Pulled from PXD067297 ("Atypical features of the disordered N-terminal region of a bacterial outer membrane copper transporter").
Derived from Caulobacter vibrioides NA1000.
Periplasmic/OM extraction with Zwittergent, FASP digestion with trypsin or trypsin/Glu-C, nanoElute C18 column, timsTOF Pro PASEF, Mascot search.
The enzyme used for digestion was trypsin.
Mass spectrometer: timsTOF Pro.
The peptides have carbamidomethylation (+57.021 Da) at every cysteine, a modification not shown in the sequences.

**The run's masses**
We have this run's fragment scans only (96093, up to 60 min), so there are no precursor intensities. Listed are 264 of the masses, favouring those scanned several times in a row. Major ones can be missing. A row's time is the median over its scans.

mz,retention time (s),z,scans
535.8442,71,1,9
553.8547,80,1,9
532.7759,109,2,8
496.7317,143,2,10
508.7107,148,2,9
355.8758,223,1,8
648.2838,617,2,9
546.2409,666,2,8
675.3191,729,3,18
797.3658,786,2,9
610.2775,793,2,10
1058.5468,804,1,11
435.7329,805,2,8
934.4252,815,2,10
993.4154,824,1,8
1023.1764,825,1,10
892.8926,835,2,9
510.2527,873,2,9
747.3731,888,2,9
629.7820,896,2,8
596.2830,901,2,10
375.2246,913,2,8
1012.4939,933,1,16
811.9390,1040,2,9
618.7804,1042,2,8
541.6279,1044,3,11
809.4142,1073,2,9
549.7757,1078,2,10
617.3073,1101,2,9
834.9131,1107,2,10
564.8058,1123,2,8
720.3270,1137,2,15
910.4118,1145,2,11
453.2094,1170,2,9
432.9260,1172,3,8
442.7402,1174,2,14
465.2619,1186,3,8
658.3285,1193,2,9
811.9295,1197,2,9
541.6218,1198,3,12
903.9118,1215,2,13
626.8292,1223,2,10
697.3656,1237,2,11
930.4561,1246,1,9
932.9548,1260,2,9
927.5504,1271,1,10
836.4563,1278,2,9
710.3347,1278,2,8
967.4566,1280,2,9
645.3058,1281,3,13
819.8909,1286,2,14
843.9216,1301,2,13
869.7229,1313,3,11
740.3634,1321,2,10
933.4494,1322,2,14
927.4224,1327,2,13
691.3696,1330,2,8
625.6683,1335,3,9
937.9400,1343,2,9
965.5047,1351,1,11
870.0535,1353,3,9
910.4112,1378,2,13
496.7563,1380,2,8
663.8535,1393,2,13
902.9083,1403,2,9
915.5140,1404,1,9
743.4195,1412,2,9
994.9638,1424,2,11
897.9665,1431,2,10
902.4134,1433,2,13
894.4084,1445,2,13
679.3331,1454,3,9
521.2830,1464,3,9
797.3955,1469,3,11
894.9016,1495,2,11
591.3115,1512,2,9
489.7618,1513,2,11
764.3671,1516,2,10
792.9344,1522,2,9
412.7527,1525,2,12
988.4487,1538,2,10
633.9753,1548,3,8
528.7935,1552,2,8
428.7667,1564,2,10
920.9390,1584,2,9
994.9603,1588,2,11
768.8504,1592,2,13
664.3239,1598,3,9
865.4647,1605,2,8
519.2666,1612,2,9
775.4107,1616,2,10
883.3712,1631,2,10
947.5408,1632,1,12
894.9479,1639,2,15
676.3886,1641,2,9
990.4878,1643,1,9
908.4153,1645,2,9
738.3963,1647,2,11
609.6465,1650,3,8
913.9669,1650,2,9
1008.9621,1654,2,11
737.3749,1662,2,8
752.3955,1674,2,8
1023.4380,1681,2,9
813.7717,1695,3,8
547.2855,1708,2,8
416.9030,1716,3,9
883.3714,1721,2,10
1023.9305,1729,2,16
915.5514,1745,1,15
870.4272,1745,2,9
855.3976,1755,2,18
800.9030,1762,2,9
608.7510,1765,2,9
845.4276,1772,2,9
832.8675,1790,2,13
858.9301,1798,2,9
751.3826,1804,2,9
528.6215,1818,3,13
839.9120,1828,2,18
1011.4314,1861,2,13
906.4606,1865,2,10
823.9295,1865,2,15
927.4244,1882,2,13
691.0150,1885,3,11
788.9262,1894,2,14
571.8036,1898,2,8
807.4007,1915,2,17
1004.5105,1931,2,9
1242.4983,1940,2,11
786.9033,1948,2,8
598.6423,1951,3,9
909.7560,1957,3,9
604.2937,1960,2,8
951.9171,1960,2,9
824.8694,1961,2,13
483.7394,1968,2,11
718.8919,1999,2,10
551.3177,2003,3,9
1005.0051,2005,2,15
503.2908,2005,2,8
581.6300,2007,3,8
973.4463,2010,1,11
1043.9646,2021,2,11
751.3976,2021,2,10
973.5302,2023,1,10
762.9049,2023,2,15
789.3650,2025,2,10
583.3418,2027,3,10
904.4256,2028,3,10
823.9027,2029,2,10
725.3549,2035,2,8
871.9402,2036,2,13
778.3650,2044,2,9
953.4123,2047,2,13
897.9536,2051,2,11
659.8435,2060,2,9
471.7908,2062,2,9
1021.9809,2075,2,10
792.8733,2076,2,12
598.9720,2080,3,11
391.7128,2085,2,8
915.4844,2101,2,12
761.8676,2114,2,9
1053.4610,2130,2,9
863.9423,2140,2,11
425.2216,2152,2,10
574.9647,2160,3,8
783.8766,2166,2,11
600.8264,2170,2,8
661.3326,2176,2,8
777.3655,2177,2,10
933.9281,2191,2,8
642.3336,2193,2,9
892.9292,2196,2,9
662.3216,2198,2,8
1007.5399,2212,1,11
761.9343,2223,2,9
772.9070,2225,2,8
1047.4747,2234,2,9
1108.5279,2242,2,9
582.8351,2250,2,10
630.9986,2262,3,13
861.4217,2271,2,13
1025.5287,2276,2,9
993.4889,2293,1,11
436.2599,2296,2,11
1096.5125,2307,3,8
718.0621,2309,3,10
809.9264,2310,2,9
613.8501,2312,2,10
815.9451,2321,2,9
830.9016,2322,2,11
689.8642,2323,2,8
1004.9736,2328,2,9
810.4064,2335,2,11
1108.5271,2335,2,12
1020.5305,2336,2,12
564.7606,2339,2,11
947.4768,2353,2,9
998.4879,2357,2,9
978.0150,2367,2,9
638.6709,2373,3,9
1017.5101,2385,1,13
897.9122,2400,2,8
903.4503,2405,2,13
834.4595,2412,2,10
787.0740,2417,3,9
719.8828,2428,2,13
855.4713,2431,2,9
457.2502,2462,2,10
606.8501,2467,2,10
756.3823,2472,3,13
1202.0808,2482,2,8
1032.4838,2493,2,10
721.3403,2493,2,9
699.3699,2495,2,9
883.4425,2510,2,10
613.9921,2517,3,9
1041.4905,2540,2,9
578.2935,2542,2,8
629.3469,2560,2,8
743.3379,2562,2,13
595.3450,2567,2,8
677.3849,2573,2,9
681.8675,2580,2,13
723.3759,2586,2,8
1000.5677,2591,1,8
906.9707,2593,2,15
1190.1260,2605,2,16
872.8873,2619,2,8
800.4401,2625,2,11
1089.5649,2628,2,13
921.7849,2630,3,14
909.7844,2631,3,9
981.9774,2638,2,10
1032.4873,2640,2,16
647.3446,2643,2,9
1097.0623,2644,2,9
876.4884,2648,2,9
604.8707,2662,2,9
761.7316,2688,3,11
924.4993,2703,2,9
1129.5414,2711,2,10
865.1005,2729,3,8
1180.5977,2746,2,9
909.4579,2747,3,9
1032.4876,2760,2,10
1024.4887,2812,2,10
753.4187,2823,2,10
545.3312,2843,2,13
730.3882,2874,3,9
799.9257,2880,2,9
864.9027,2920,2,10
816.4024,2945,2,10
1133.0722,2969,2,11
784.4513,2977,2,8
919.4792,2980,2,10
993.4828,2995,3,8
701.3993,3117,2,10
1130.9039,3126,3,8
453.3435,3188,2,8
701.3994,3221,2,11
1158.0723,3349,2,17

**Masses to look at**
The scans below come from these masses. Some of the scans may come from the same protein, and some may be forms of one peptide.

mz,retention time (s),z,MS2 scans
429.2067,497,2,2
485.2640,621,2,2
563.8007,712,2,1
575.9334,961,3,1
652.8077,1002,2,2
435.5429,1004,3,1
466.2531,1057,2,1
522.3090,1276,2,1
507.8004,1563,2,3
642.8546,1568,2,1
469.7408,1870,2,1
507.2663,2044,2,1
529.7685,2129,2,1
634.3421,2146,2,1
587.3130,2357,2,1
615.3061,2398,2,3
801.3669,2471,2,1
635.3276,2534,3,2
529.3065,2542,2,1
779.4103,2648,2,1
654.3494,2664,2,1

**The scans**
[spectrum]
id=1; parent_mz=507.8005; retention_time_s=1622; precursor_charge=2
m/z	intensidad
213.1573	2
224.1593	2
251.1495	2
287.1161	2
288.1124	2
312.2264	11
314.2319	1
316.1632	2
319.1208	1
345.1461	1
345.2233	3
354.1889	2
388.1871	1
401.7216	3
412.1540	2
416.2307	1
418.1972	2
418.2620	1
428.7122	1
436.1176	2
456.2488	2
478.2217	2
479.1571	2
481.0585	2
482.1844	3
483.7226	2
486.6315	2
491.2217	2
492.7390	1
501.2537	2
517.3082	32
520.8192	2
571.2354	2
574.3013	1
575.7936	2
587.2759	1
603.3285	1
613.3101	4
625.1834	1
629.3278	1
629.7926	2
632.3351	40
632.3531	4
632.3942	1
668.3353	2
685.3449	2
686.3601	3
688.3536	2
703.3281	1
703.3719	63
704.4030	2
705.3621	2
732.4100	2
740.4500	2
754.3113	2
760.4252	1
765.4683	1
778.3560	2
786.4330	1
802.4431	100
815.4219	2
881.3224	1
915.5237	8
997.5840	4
Assigned peaks: 345.2233 -> y3 | 517.3082 -> y5 | 632.3351 -> y6 | 703.3719 -> y7 | 802.4431 -> y8 | 401.7216 -> y8 2+ | 915.5237 -> y9 | 213.1573 -> b2 | 312.2264 -> b3
Peptide: VLVADTAGIR, 99%

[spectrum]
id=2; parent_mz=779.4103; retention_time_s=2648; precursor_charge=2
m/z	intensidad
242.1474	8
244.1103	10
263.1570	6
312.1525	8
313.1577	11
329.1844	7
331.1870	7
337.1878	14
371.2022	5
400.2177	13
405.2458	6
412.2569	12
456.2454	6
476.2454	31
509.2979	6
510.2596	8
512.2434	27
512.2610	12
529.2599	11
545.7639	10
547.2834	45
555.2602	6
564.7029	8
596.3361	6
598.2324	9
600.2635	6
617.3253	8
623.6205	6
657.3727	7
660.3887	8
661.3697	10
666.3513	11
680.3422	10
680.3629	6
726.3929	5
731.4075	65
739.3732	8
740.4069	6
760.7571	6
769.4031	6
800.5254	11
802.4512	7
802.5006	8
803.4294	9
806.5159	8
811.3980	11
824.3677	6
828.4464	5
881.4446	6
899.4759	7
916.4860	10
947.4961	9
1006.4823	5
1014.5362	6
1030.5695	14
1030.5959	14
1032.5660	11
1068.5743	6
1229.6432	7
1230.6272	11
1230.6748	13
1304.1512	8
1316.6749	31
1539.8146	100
Assigned peaks: 476.2454 -> y4 | 547.2834 -> y5 | 731.4075 -> y7 | 802.4512 -> y8 | 916.4860 -> y9 | 1229.6432 -> y12 | 1316.6749 -> y13 | 242.1474 -> b2 | 329.1844 -> b3 | 400.2177 -> b4 | 529.2599 -> b5 | 312.1525 -> b3-NH3 | 881.4446 -> b9-NH3
Peptide: QLSAELNAALADVSR, 99%

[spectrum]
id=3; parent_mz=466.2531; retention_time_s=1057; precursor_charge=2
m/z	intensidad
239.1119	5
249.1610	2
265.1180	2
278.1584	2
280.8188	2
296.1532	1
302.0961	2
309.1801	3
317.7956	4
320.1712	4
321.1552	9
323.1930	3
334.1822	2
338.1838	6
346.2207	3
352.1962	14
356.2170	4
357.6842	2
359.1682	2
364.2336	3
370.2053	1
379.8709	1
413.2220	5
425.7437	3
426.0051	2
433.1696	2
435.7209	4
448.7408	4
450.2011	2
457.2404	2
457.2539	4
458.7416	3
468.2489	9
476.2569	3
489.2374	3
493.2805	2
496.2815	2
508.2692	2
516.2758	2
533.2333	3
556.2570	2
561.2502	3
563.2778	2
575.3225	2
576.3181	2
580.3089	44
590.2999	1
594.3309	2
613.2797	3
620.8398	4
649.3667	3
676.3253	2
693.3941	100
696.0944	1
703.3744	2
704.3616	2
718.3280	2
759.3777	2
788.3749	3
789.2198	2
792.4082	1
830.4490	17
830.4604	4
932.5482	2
Assigned peaks: 338.1838 -> y2 | 580.3089 -> y4 | 693.3941 -> y5 | 830.4490 -> y6 | 239.1119 -> b2 | 352.1962 -> b3 | 594.3309 -> b5 | 320.1712 -> y2-H2O | 321.1552 -> y2-NH3 | 450.2011 -> y3-NH3 | 563.2778 -> y4-NH3 | 334.1822 -> b3-H2O | 576.3181 -> b5-H2O | 457.2539 -> parent-H2O 2+ | 356.2170 -> int. LIE | 364.2336 -> int. HLI | 493.2805 -> int. HLIE
Peptide: THLIEYR, 98%

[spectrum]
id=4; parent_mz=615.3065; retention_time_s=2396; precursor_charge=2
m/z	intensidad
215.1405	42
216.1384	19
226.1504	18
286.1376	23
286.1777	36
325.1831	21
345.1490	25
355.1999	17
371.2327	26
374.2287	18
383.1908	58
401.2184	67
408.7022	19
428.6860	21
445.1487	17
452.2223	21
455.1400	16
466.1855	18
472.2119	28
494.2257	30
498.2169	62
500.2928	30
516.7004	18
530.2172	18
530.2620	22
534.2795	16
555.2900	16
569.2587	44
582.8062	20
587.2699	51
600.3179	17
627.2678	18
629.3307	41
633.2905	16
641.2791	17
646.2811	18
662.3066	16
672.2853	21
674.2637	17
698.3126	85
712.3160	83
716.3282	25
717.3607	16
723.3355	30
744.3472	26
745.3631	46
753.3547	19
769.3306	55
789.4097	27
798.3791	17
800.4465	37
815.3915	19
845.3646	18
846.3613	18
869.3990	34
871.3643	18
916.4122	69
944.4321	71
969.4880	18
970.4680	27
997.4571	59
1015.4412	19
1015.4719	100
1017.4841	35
Assigned peaks: 215.1405 -> y2 | 286.1777 -> y3 | 401.2184 -> b4 | 500.2928 -> b5 | 629.3307 -> b6 | 744.3472 -> b7 | 815.3915 -> b8 | 944.4321 -> b9 | 1015.4719 -> b10 | 712.3160 -> y7-H2O | 997.4571 -> b10-H2O | 383.1908 -> int. GPVE | 641.2791 -> int. PVEDAE
Peptide: VFGPVEDAEAPV, 99%

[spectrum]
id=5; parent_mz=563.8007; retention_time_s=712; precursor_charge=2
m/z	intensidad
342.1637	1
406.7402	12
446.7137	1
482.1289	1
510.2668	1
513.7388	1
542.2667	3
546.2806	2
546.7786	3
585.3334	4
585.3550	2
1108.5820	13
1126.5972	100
Assigned peaks: 585.3334 -> y5 | 406.7402 -> y7 2+ | 542.2667 -> b5 | 1126.5972 -> parent
Peptide: QADARPEAIR, 60%

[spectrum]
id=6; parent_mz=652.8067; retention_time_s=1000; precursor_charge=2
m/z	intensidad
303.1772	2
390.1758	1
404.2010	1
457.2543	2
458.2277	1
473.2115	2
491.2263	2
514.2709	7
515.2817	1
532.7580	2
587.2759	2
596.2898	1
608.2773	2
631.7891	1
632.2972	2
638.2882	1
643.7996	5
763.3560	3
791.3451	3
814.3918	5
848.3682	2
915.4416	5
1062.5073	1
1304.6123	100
Assigned peaks: 303.1772 -> y2 | 457.2543 -> y4 | 514.2709 -> y5 | 814.3918 -> y7 | 915.4416 -> y8 | 458.2277 -> y8 2+ | 1062.5073 -> y9 | 390.1758 -> b4 | 491.2263 -> b5 | 791.3451 -> b7 | 848.3682 -> b8 | 473.2115 -> b9 2+ | 587.2759 -> y10-NH3 2+ | 763.3560 -> a7 | 643.7996 -> parent-H2O 2+ | 1304.6123 -> parent
Peptide: GGQFTYHGPGQR, 99%

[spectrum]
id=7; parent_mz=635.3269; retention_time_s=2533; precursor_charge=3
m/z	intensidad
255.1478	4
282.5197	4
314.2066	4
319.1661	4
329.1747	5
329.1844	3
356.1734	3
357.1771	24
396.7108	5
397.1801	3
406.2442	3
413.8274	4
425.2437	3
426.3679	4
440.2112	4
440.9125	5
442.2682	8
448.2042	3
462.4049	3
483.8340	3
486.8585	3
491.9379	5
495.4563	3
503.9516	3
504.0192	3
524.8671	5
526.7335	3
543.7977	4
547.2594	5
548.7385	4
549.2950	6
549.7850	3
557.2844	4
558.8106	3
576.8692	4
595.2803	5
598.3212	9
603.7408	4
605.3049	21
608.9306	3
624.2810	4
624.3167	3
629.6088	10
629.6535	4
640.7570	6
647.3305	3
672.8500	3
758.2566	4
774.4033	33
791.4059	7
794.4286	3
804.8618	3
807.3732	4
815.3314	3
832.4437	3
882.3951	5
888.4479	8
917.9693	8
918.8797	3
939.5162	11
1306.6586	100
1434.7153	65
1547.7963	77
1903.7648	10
Assigned peaks: 595.2803 -> y5 | 791.4059 -> y7 | 605.3049 -> y10 2+ | 1306.6586 -> y11 | 1434.7153 -> y12 | 1547.7963 -> y13 | 774.4033 -> y13 2+ | 357.1771 -> b4 | 598.3212 -> b6 | 557.2844 -> b10 2+ | 329.1844 -> a4 | 629.6535 -> parent-NH3 3+
Peptide: AGDLIQPDRFPVFESGR, 99%

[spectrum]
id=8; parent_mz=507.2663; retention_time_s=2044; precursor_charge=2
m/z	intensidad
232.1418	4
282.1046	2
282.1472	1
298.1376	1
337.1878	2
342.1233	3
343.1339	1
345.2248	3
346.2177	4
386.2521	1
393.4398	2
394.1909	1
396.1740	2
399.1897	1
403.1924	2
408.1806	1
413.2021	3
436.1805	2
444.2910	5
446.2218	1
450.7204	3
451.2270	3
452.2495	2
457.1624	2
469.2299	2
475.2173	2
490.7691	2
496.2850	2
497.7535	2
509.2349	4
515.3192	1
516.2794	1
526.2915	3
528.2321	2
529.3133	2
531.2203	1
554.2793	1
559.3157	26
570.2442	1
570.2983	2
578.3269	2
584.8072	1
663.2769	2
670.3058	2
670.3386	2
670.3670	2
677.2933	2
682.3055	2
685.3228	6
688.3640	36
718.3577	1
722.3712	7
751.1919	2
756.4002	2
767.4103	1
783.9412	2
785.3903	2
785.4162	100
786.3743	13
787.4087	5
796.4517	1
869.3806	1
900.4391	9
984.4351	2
Assigned peaks: 232.1418 -> y2 | 345.2248 -> y3 | 444.2910 -> y4 | 559.3157 -> y5 | 688.3640 -> y6 | 785.4162 -> y7 | 900.4391 -> y8 | 450.7204 -> y8 2+ | 570.2442 -> b5 | 670.3386 -> y6-H2O | 767.4103 -> y7-H2O | 554.2793 -> int. PEDVL
Peptide: IDPEDVLGR, 99%

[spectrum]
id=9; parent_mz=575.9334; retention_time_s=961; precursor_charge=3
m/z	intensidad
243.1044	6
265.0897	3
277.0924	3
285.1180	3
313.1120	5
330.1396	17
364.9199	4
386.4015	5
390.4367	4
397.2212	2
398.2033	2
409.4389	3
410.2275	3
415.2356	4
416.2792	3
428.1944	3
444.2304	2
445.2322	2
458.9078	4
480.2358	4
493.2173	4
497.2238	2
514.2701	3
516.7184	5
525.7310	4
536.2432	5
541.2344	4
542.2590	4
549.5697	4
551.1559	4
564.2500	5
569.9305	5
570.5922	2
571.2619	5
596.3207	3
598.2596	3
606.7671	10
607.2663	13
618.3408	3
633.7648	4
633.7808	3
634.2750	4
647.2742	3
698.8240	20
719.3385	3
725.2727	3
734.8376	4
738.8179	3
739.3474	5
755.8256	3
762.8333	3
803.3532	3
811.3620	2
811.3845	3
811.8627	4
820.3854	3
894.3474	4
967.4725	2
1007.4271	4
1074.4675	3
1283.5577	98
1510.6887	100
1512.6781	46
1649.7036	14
Assigned peaks: 725.2727 -> y5 | 606.7671 -> y9 2+ | 1283.5577 -> y10 | 698.8240 -> y11 2+ | 1510.6887 -> y12 | 330.1396 -> b3 | 514.2701 -> b5 | 516.7184 -> y8-NH3 2+ | 598.2596 -> y9-NH3 2+ | 633.7648 -> y10-NH3 2+ | 811.3620 -> y13-NH3 2+ | 313.1120 -> b3-NH3 | 569.9305 -> parent-H2O 3+ | 551.1559 -> int. CETC | 607.2663 -> y9 2+ M+1 | 811.8627 -> y13-NH3 2+ M+1
Peptide: SQNIAYRPACETCR, 90%

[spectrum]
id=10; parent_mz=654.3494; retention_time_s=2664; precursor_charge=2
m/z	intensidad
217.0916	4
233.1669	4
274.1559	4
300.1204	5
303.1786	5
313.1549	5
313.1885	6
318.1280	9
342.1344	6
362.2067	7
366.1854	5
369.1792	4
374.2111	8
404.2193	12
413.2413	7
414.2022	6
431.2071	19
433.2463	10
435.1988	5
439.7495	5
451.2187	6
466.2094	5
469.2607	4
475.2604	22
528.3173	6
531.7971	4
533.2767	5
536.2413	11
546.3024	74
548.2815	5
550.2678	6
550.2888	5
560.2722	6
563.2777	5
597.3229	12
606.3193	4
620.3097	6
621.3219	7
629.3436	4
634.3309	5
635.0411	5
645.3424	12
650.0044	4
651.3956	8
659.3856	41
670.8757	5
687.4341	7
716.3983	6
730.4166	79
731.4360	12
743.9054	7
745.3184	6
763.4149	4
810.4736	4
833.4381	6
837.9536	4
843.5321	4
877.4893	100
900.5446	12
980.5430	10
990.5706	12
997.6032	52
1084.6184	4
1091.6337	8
Assigned peaks: 303.1786 -> y3 | 374.2111 -> y4 | 475.2604 -> y5 | 546.3024 -> y6 | 659.3856 -> y7 | 730.4166 -> y8 | 877.4893 -> y9 | 990.5706 -> y10 | 1091.6337 -> y11 | 318.1280 -> b3 | 431.2071 -> b4 | 833.4381 -> b8 | 300.1204 -> b3-H2O | 560.2722 -> b5-H2O | 645.3424 -> parent-H2O 2+ | 362.2067 -> int. TIF | 433.2463 -> int. TIFA
Peptide: TDTIFALATAAGR, 99%
Apparently also in the isolation window: GGSASTFASNSPGGVINLISK, charge 3, m/z 655.34; its peaks: 687.4341 -> y6 | 843.5321 -> y8 | 900.5446 -> y9 | 997.6032 -> y10

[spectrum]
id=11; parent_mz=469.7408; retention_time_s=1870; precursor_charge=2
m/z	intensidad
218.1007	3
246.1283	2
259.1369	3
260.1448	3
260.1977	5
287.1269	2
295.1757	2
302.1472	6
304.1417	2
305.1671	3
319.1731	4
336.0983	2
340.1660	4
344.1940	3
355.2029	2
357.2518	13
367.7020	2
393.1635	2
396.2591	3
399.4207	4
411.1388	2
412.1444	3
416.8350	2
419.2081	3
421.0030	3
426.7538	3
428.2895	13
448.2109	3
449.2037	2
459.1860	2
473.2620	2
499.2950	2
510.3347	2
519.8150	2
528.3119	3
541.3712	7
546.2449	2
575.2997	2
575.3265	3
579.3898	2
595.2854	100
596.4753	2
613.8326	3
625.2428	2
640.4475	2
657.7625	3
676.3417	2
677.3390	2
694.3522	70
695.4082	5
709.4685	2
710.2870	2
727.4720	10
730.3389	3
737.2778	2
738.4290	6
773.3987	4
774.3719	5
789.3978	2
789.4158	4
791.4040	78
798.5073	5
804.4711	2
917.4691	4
Assigned peaks: 319.1731 -> y3 | 448.2109 -> y4 | 595.2854 -> y5 | 694.3522 -> y6 | 791.4040 -> y7 | 344.1940 -> b3 | 302.1472 -> y3-NH3 | 676.3417 -> y6-H2O | 773.3987 -> y7-H2O | 774.3719 -> y7-NH3 | 473.2620 -> b4-H2O
Peptide: FPVFESGR, 99%

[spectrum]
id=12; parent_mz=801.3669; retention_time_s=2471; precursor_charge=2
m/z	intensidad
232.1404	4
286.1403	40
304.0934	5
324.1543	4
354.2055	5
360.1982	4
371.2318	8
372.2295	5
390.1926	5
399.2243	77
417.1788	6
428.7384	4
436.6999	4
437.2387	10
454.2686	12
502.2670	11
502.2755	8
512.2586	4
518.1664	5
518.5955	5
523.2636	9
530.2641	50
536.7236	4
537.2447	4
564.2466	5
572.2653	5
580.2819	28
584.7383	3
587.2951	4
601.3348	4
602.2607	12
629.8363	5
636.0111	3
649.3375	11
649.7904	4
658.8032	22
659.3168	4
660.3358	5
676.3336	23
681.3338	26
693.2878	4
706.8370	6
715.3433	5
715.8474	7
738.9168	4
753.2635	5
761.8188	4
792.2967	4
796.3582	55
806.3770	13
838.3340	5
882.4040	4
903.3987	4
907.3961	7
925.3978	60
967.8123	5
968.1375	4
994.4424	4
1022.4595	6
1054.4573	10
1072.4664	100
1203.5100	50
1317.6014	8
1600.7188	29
Assigned peaks: 232.1404 -> y2 | 360.1982 -> y3 | 523.2636 -> y4 | 580.2819 -> y5 | 681.3338 -> y6 | 796.3582 -> y7 | 925.3978 -> y8 | 1072.4664 -> y9 | 1203.5100 -> y10 | 602.2607 -> y10 2+ | 658.8032 -> y11 2+ | 715.3433 -> y12 2+ | 286.1403 -> b3 | 399.2243 -> b4 | 530.2641 -> b5 | 806.3770 -> b7 | 1022.4595 -> b9 | 907.3961 -> y8-H2O | 1054.4573 -> y9-H2O | 649.7904 -> y11-H2O 2+ | 706.8370 -> y12-NH3 2+ | 512.2586 -> b5-H2O | 659.3168 -> b6-H2O | 903.3987 -> b8-H2O | 371.2318 -> a4 | 502.2670 -> a5 | 715.8474 -> y12 2+ M+1
Peptide: GDILMFEDTGYQGR, 99%

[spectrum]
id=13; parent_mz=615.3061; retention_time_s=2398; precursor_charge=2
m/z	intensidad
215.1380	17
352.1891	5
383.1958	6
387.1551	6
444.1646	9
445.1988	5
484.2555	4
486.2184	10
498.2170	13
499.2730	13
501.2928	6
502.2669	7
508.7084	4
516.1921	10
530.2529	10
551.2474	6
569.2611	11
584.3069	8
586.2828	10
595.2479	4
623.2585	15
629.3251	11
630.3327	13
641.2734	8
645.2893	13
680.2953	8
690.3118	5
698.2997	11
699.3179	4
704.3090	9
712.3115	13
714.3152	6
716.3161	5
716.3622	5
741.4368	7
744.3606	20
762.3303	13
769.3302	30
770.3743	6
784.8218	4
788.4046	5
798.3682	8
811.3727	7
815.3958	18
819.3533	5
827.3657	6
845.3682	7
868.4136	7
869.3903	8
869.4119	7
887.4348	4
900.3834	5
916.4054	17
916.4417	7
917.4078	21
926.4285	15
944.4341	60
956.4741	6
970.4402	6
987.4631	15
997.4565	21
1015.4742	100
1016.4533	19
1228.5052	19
The same precursor as scan 4 and at about the same time. The peaks in common include that scan's b6, b7, b8, b9, b10 and y2.
Assigned peaks: 215.1380 -> y2 | 926.4285 -> y9 | 629.3251 -> b6 | 744.3606 -> b7 | 815.3958 -> b8 | 944.4341 -> b9 | 1015.4742 -> b10 | 712.3115 -> y7-H2O | 811.3727 -> y8-H2O | 997.4565 -> b10-H2O | 716.3622 -> a7 | 916.4417 -> a9 | 641.2734 -> int. PVEDAE
Peptide: VFGPVEDAEAPV, 99%

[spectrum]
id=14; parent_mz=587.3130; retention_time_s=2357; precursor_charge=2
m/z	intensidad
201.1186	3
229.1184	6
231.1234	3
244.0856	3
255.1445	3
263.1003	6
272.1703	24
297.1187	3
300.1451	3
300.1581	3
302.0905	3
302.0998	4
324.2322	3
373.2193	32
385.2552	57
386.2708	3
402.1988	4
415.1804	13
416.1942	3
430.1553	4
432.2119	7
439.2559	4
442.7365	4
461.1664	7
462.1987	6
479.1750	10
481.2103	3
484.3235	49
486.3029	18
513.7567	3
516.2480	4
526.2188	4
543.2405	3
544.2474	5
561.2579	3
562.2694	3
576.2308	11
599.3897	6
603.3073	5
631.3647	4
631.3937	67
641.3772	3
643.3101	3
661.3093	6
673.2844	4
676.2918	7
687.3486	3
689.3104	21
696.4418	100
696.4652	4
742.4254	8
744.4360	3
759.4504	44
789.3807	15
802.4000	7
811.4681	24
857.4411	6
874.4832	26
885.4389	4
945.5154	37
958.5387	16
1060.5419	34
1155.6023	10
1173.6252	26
Assigned peaks: 272.1703 -> y2 | 385.2552 -> y3 | 484.3235 -> y4 | 631.3937 -> y5 | 759.4504 -> y6 | 874.4832 -> y7 | 945.5154 -> y8 | 1060.5419 -> y9 | 229.1184 -> b2 | 300.1581 -> b3 | 415.1804 -> b4 | 543.2405 -> b5 | 789.3807 -> b7 | 255.1445 -> y2-NH3 | 742.4254 -> y6-NH3 | 526.2188 -> b5-NH3 | 673.2844 -> b6-NH3 | 885.4389 -> b8-NH3 | 1173.6252 -> parent | 302.0998 -> int. DAD | 430.1553 -> int. DADQ | 462.1987 -> int. ADQF
Peptide: LDADQFVLPR, 99%
Apparently also in the isolation window: SEFDPLLPTR, charge 2, m/z 587.81; its peaks: 373.2193 -> y3 | 479.1750 -> b4 | 486.3029 -> y4 | 576.2308 -> b5 | 599.3897 -> y5 | 689.3104 -> b6 | 696.4418 -> y6 | 802.4000 -> b7 | 811.4681 -> y7 | 958.5387 -> y8

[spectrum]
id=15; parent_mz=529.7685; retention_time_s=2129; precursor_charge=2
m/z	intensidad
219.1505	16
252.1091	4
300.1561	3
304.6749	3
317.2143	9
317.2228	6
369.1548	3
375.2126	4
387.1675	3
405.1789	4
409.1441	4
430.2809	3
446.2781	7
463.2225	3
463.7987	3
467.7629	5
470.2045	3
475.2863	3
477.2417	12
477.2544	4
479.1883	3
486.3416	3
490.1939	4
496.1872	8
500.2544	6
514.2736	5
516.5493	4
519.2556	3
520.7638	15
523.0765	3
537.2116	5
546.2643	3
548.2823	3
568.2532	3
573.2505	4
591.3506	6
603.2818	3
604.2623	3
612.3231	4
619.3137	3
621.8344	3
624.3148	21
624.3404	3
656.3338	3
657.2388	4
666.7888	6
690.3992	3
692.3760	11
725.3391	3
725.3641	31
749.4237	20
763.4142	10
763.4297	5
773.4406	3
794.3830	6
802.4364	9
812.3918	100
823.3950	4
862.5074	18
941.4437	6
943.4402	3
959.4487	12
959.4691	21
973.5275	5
Assigned peaks: 317.2143 -> y3 | 477.2544 -> y4 | 624.3148 -> y5 | 725.3641 -> y6 | 812.3918 -> y7 | 959.4691 -> y8 | 794.3830 -> y7-H2O | 941.4437 -> y8-H2O | 219.1505 -> a2 | 520.7638 -> parent-H2O 2+ | 496.1872 -> int. STFC
Peptide: VFSTFCIGK, 99%

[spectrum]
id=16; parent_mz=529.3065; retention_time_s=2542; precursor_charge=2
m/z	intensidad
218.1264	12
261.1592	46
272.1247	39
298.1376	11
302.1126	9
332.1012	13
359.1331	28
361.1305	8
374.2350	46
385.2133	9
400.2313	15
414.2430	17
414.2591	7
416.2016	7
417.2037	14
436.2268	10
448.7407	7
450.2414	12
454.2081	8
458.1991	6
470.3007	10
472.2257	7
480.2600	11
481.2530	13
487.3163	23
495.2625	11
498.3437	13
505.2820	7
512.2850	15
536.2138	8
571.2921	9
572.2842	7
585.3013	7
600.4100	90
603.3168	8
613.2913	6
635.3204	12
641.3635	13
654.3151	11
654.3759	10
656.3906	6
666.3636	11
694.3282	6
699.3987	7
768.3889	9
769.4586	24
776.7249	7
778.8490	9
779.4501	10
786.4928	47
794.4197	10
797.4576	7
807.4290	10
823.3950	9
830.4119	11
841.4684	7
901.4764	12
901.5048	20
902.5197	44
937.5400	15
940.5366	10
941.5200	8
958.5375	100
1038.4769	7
Assigned peaks: 261.1592 -> y2 | 374.2350 -> y3 | 487.3163 -> y4 | 600.4100 -> y5 | 786.4928 -> y6 | 901.5048 -> y7 | 958.5375 -> y8 | 272.1247 -> b3 | 458.1991 -> b4 | 571.2921 -> b5 | 797.4576 -> b7 | 470.3007 -> y4-NH3 | 769.4586 -> y6-NH3 | 940.5366 -> y8-H2O | 941.5200 -> y8-NH3 | 666.3636 -> b6-H2O | 779.4501 -> b7-H2O | 302.1126 -> int. DW | 359.1331 -> int. GDW
Peptide: VGDWLILNK, 99%

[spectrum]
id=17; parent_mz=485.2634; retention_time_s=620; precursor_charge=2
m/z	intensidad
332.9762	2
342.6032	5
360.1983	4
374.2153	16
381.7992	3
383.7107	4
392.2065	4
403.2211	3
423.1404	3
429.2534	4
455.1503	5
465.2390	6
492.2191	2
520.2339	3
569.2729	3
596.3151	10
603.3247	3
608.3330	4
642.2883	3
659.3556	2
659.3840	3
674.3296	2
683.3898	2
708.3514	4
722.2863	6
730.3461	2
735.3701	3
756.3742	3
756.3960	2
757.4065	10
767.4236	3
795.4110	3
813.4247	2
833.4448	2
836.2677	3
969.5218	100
Assigned peaks: 374.2153 -> y3 | 756.3960 -> y7 | 596.3151 -> b6 | 795.4110 -> b8 | 969.5218 -> parent
Peptide: GRPGLDAQR, 90%

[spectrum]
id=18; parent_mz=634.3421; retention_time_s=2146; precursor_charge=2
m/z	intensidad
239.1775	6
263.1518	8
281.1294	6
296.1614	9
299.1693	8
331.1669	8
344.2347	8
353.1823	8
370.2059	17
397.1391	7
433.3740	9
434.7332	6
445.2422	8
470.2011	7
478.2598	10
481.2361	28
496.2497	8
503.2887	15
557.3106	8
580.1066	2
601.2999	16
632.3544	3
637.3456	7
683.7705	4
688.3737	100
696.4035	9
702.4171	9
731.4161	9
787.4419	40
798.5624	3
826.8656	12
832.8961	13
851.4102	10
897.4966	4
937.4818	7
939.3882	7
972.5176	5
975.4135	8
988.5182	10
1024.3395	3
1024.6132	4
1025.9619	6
Assigned peaks: 503.2887 -> y4 | 688.3737 -> y7 | 787.4419 -> y8 | 972.5176 -> y10 | 296.1614 -> b3 | 353.1823 -> b4 | 481.2361 -> b5 | 557.3106 -> y5-NH3 | 897.4966 -> y9-H2O | 478.2598 -> y10-NH3 2+ | 299.1693 -> int. LGQ | 370.2059 -> int. ALGQ
Peptide: [Gln->pyro-Glu]-QALGQVGGALSQR, 90%

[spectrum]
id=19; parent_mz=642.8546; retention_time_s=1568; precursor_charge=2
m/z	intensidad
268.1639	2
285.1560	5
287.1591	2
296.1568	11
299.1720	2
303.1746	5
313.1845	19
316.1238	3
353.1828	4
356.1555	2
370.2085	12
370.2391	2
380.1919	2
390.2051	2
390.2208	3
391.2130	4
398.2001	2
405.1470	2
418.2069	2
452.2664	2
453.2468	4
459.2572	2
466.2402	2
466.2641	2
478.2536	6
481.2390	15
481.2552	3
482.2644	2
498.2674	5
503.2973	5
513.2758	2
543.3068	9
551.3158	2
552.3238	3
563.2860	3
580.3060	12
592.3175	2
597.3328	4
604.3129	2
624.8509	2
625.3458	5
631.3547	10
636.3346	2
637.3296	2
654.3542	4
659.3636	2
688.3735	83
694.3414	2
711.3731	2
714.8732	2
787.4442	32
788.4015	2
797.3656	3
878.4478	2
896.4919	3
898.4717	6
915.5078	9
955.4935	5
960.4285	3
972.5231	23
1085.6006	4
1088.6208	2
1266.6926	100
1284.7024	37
Compared with scan 18, the neutral mass is about 17.03 Da heavier. Recurring here: that scan's y4, y7, y8 and y10. Shifted by that mass: scan 18's b3 to 313.1845, b4 to 370.2085, b5 to 498.2674.
Assigned peaks: 303.1746 -> y2 | 390.2051 -> y3 | 503.2973 -> y4 | 631.3547 -> y6 | 688.3735 -> y7 | 787.4442 -> y8 | 915.5078 -> y9 | 972.5231 -> y10 | 1085.6006 -> y11 | 543.3068 -> y11 2+ | 313.1845 -> b3 | 370.2085 -> b4 | 498.2674 -> b5 | 597.3328 -> b6 | 654.3542 -> b7 | 711.3731 -> b8 | 898.4717 -> y9-NH3 | 955.4935 -> y10-NH3 | 478.2536 -> y10-NH3 2+ | 296.1568 -> b3-NH3 | 353.1828 -> b4-NH3 | 481.2390 -> b5-NH3 | 580.3060 -> b6-NH3 | 636.3346 -> b7-H2O | 637.3296 -> b7-NH3 | 694.3414 -> b8-NH3 | 1284.7024 -> parent | 285.1560 -> int. GQV | 299.1720 -> int. LGQ
Peptide: QALGQVGGALSQR, 99%

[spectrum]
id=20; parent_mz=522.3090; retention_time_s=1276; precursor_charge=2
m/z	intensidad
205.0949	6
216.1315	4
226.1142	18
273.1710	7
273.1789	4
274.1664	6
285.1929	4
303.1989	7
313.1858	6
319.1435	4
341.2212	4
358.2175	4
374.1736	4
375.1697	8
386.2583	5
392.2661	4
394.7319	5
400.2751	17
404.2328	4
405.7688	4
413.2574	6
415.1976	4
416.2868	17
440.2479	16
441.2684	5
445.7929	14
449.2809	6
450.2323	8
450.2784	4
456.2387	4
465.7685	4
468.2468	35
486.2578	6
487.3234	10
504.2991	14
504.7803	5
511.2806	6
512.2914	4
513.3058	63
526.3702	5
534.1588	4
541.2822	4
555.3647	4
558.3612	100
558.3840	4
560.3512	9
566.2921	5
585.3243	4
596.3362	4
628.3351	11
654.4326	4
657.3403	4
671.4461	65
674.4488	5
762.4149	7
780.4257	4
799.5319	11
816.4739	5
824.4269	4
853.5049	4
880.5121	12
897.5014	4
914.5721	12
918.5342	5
Assigned peaks: 303.1989 -> y3 | 416.2868 -> y4 | 487.3234 -> y5 | 558.3612 -> y6 | 671.4461 -> y7 | 799.5319 -> y8 | 400.2751 -> y8 2+ | 914.5721 -> y9 | 486.2578 -> b4 | 628.3351 -> b6 | 897.5014 -> b9 | 285.1929 -> y3-H2O | 449.2809 -> y9-NH3 2+ | 468.2468 -> b4-H2O | 780.4257 -> b8-H2O | 440.2479 -> b9-H2O 2+ | 513.3058 -> parent-H2O 2+ | 313.1858 -> int. AAIG | 341.2212 -> int. AIGV
Peptide: EDKIAAIGVK, 99%

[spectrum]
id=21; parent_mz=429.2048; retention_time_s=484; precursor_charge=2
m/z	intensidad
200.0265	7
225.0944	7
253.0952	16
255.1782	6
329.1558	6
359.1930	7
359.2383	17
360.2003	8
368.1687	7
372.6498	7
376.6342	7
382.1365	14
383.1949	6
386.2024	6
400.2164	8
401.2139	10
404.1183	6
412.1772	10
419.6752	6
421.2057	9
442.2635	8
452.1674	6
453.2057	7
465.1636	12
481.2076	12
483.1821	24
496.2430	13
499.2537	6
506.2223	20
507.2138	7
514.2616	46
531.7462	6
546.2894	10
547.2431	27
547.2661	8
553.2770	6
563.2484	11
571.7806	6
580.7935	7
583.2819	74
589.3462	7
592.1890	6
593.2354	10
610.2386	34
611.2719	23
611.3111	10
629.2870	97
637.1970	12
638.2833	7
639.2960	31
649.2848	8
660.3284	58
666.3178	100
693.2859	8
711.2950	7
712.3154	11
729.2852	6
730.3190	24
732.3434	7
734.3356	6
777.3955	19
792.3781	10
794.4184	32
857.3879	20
Assigned peaks: 514.2616 -> y4 | 629.2870 -> y5 | 481.2076 -> b4 | 610.2386 -> b5 | 711.2950 -> b6 | 359.1930 -> y3-H2O | 496.2430 -> y4-H2O | 611.2719 -> y5-H2O | 693.2859 -> b6-H2O | 453.2057 -> a4 | 382.1365 -> int. DHE | 483.1821 -> int. DHET
Peptide: DLDHETK, 98%

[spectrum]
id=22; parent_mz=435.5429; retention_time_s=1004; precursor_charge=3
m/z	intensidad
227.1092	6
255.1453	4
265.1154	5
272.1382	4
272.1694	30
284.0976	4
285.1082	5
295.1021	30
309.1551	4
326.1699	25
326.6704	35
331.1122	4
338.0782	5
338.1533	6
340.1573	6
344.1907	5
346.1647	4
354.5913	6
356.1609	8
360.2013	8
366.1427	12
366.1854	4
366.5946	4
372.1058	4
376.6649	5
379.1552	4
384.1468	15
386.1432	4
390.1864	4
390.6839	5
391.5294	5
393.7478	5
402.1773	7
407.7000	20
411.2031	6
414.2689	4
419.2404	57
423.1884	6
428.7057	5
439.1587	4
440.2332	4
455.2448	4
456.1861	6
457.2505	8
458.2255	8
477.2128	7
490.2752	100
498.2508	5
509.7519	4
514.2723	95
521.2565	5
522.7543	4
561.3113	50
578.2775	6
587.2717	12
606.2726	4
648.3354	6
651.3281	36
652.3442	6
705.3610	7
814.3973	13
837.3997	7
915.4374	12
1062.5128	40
The same neutral mass as scan 6, in a different charge state and at about the same time. Recurring here: that scan's y4, y5, y7, y8, y8 2+ and y9.
Assigned peaks: 360.2013 -> y3 | 457.2505 -> y4 | 514.2723 -> y5 | 651.3281 -> y6 | 326.1699 -> y6 2+ | 814.3973 -> y7 | 407.7000 -> y7 2+ | 915.4374 -> y8 | 458.2255 -> y8 2+ | 1062.5128 -> y9 | 522.7543 -> y9-H2O 2+ | 587.2717 -> y10-NH3 2+ | 402.1773 -> int. TYH
Peptide: GGQFTYHGPGQR, 99%

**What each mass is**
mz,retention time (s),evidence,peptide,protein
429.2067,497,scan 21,DLDHETK,TetR-family transcriptional regulator (A0A0H3CDV3)
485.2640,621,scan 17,GRPGLDAQR,TetR-family transcriptional regulator (A0A0H3CDV3)
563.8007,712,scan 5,QADARPEAIR (uncertain),"mnmE, if the peptide is right"
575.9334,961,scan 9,SQNIAYRPACETCR,bpt
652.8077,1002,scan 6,GGQFTYHGPGQR,lipB
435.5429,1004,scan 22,GGQFTYHGPGQR,lipB
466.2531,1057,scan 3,THLIEYR,bpt
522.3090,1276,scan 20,EDKIAAIGVK,lipB
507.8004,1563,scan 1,VLVADTAGIR,mnmE
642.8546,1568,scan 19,QALGQVGGALSQR,mnmE
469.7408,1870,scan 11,FPVFESGR,lipB
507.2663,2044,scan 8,IDPEDVLGR,mnmE
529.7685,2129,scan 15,VFSTFCIGK,mnmE
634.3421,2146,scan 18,[Gln->pyro-Glu]-QALGQVGGALSQR,mnmE
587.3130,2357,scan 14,LDADQFVLPR,Beta/gamma crystallin family protein (A0A0H3C6F3)
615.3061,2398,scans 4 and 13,VFGPVEDAEAPV,lipB
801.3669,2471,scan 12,GDILMFEDTGYQGR,Beta/gamma crystallin family protein (A0A0H3C6F3)
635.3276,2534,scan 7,AGDLIQPDRFPVFESGR,lipB
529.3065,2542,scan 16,VGDWLILNK,mnmE
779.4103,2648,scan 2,QLSAELNAALADVSR,mnmE
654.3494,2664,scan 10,TDTIFALATAAGR,mnmE

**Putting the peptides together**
- Scans 1, 2, 8, 10, 15, 16, 18 and 19: 7 peptides of tRNA modification GTPase MnmE (mnmE, B8GW34). These scans cover residues 2-14, 139-151, 191-205, 262-271, 316-324 and 429-446 of its 446 residues. Scan 5 may belong here too.
- Scans 3 and 9: 2 peptides of Aspartate/glutamate leucyltransferase (bpt, B8GVD8). These scans cover residues 55-68 and 145-151 of its 279 residues.
- Scans 4, 6, 7, 11, 13, 20 and 22: 5 peptides of Octanoyltransferase (lipB, Q9A6B8). These scans cover residues 60-88, 146-155 and 215-226 of its 226 residues.
- Scans 12 and 14: 2 peptides of Beta/gamma crystallin family protein (CCNA_01076, A0A0H3C6F3). These scans cover residues 123-136 and 181-190 of its 203 residues.
- Scans 17 and 21: 2 peptides of TetR-family transcriptional regulator (CCNA_03072, A0A0H3CDV3). These scans cover residues 12-18 and 76-84 of its 234 residues.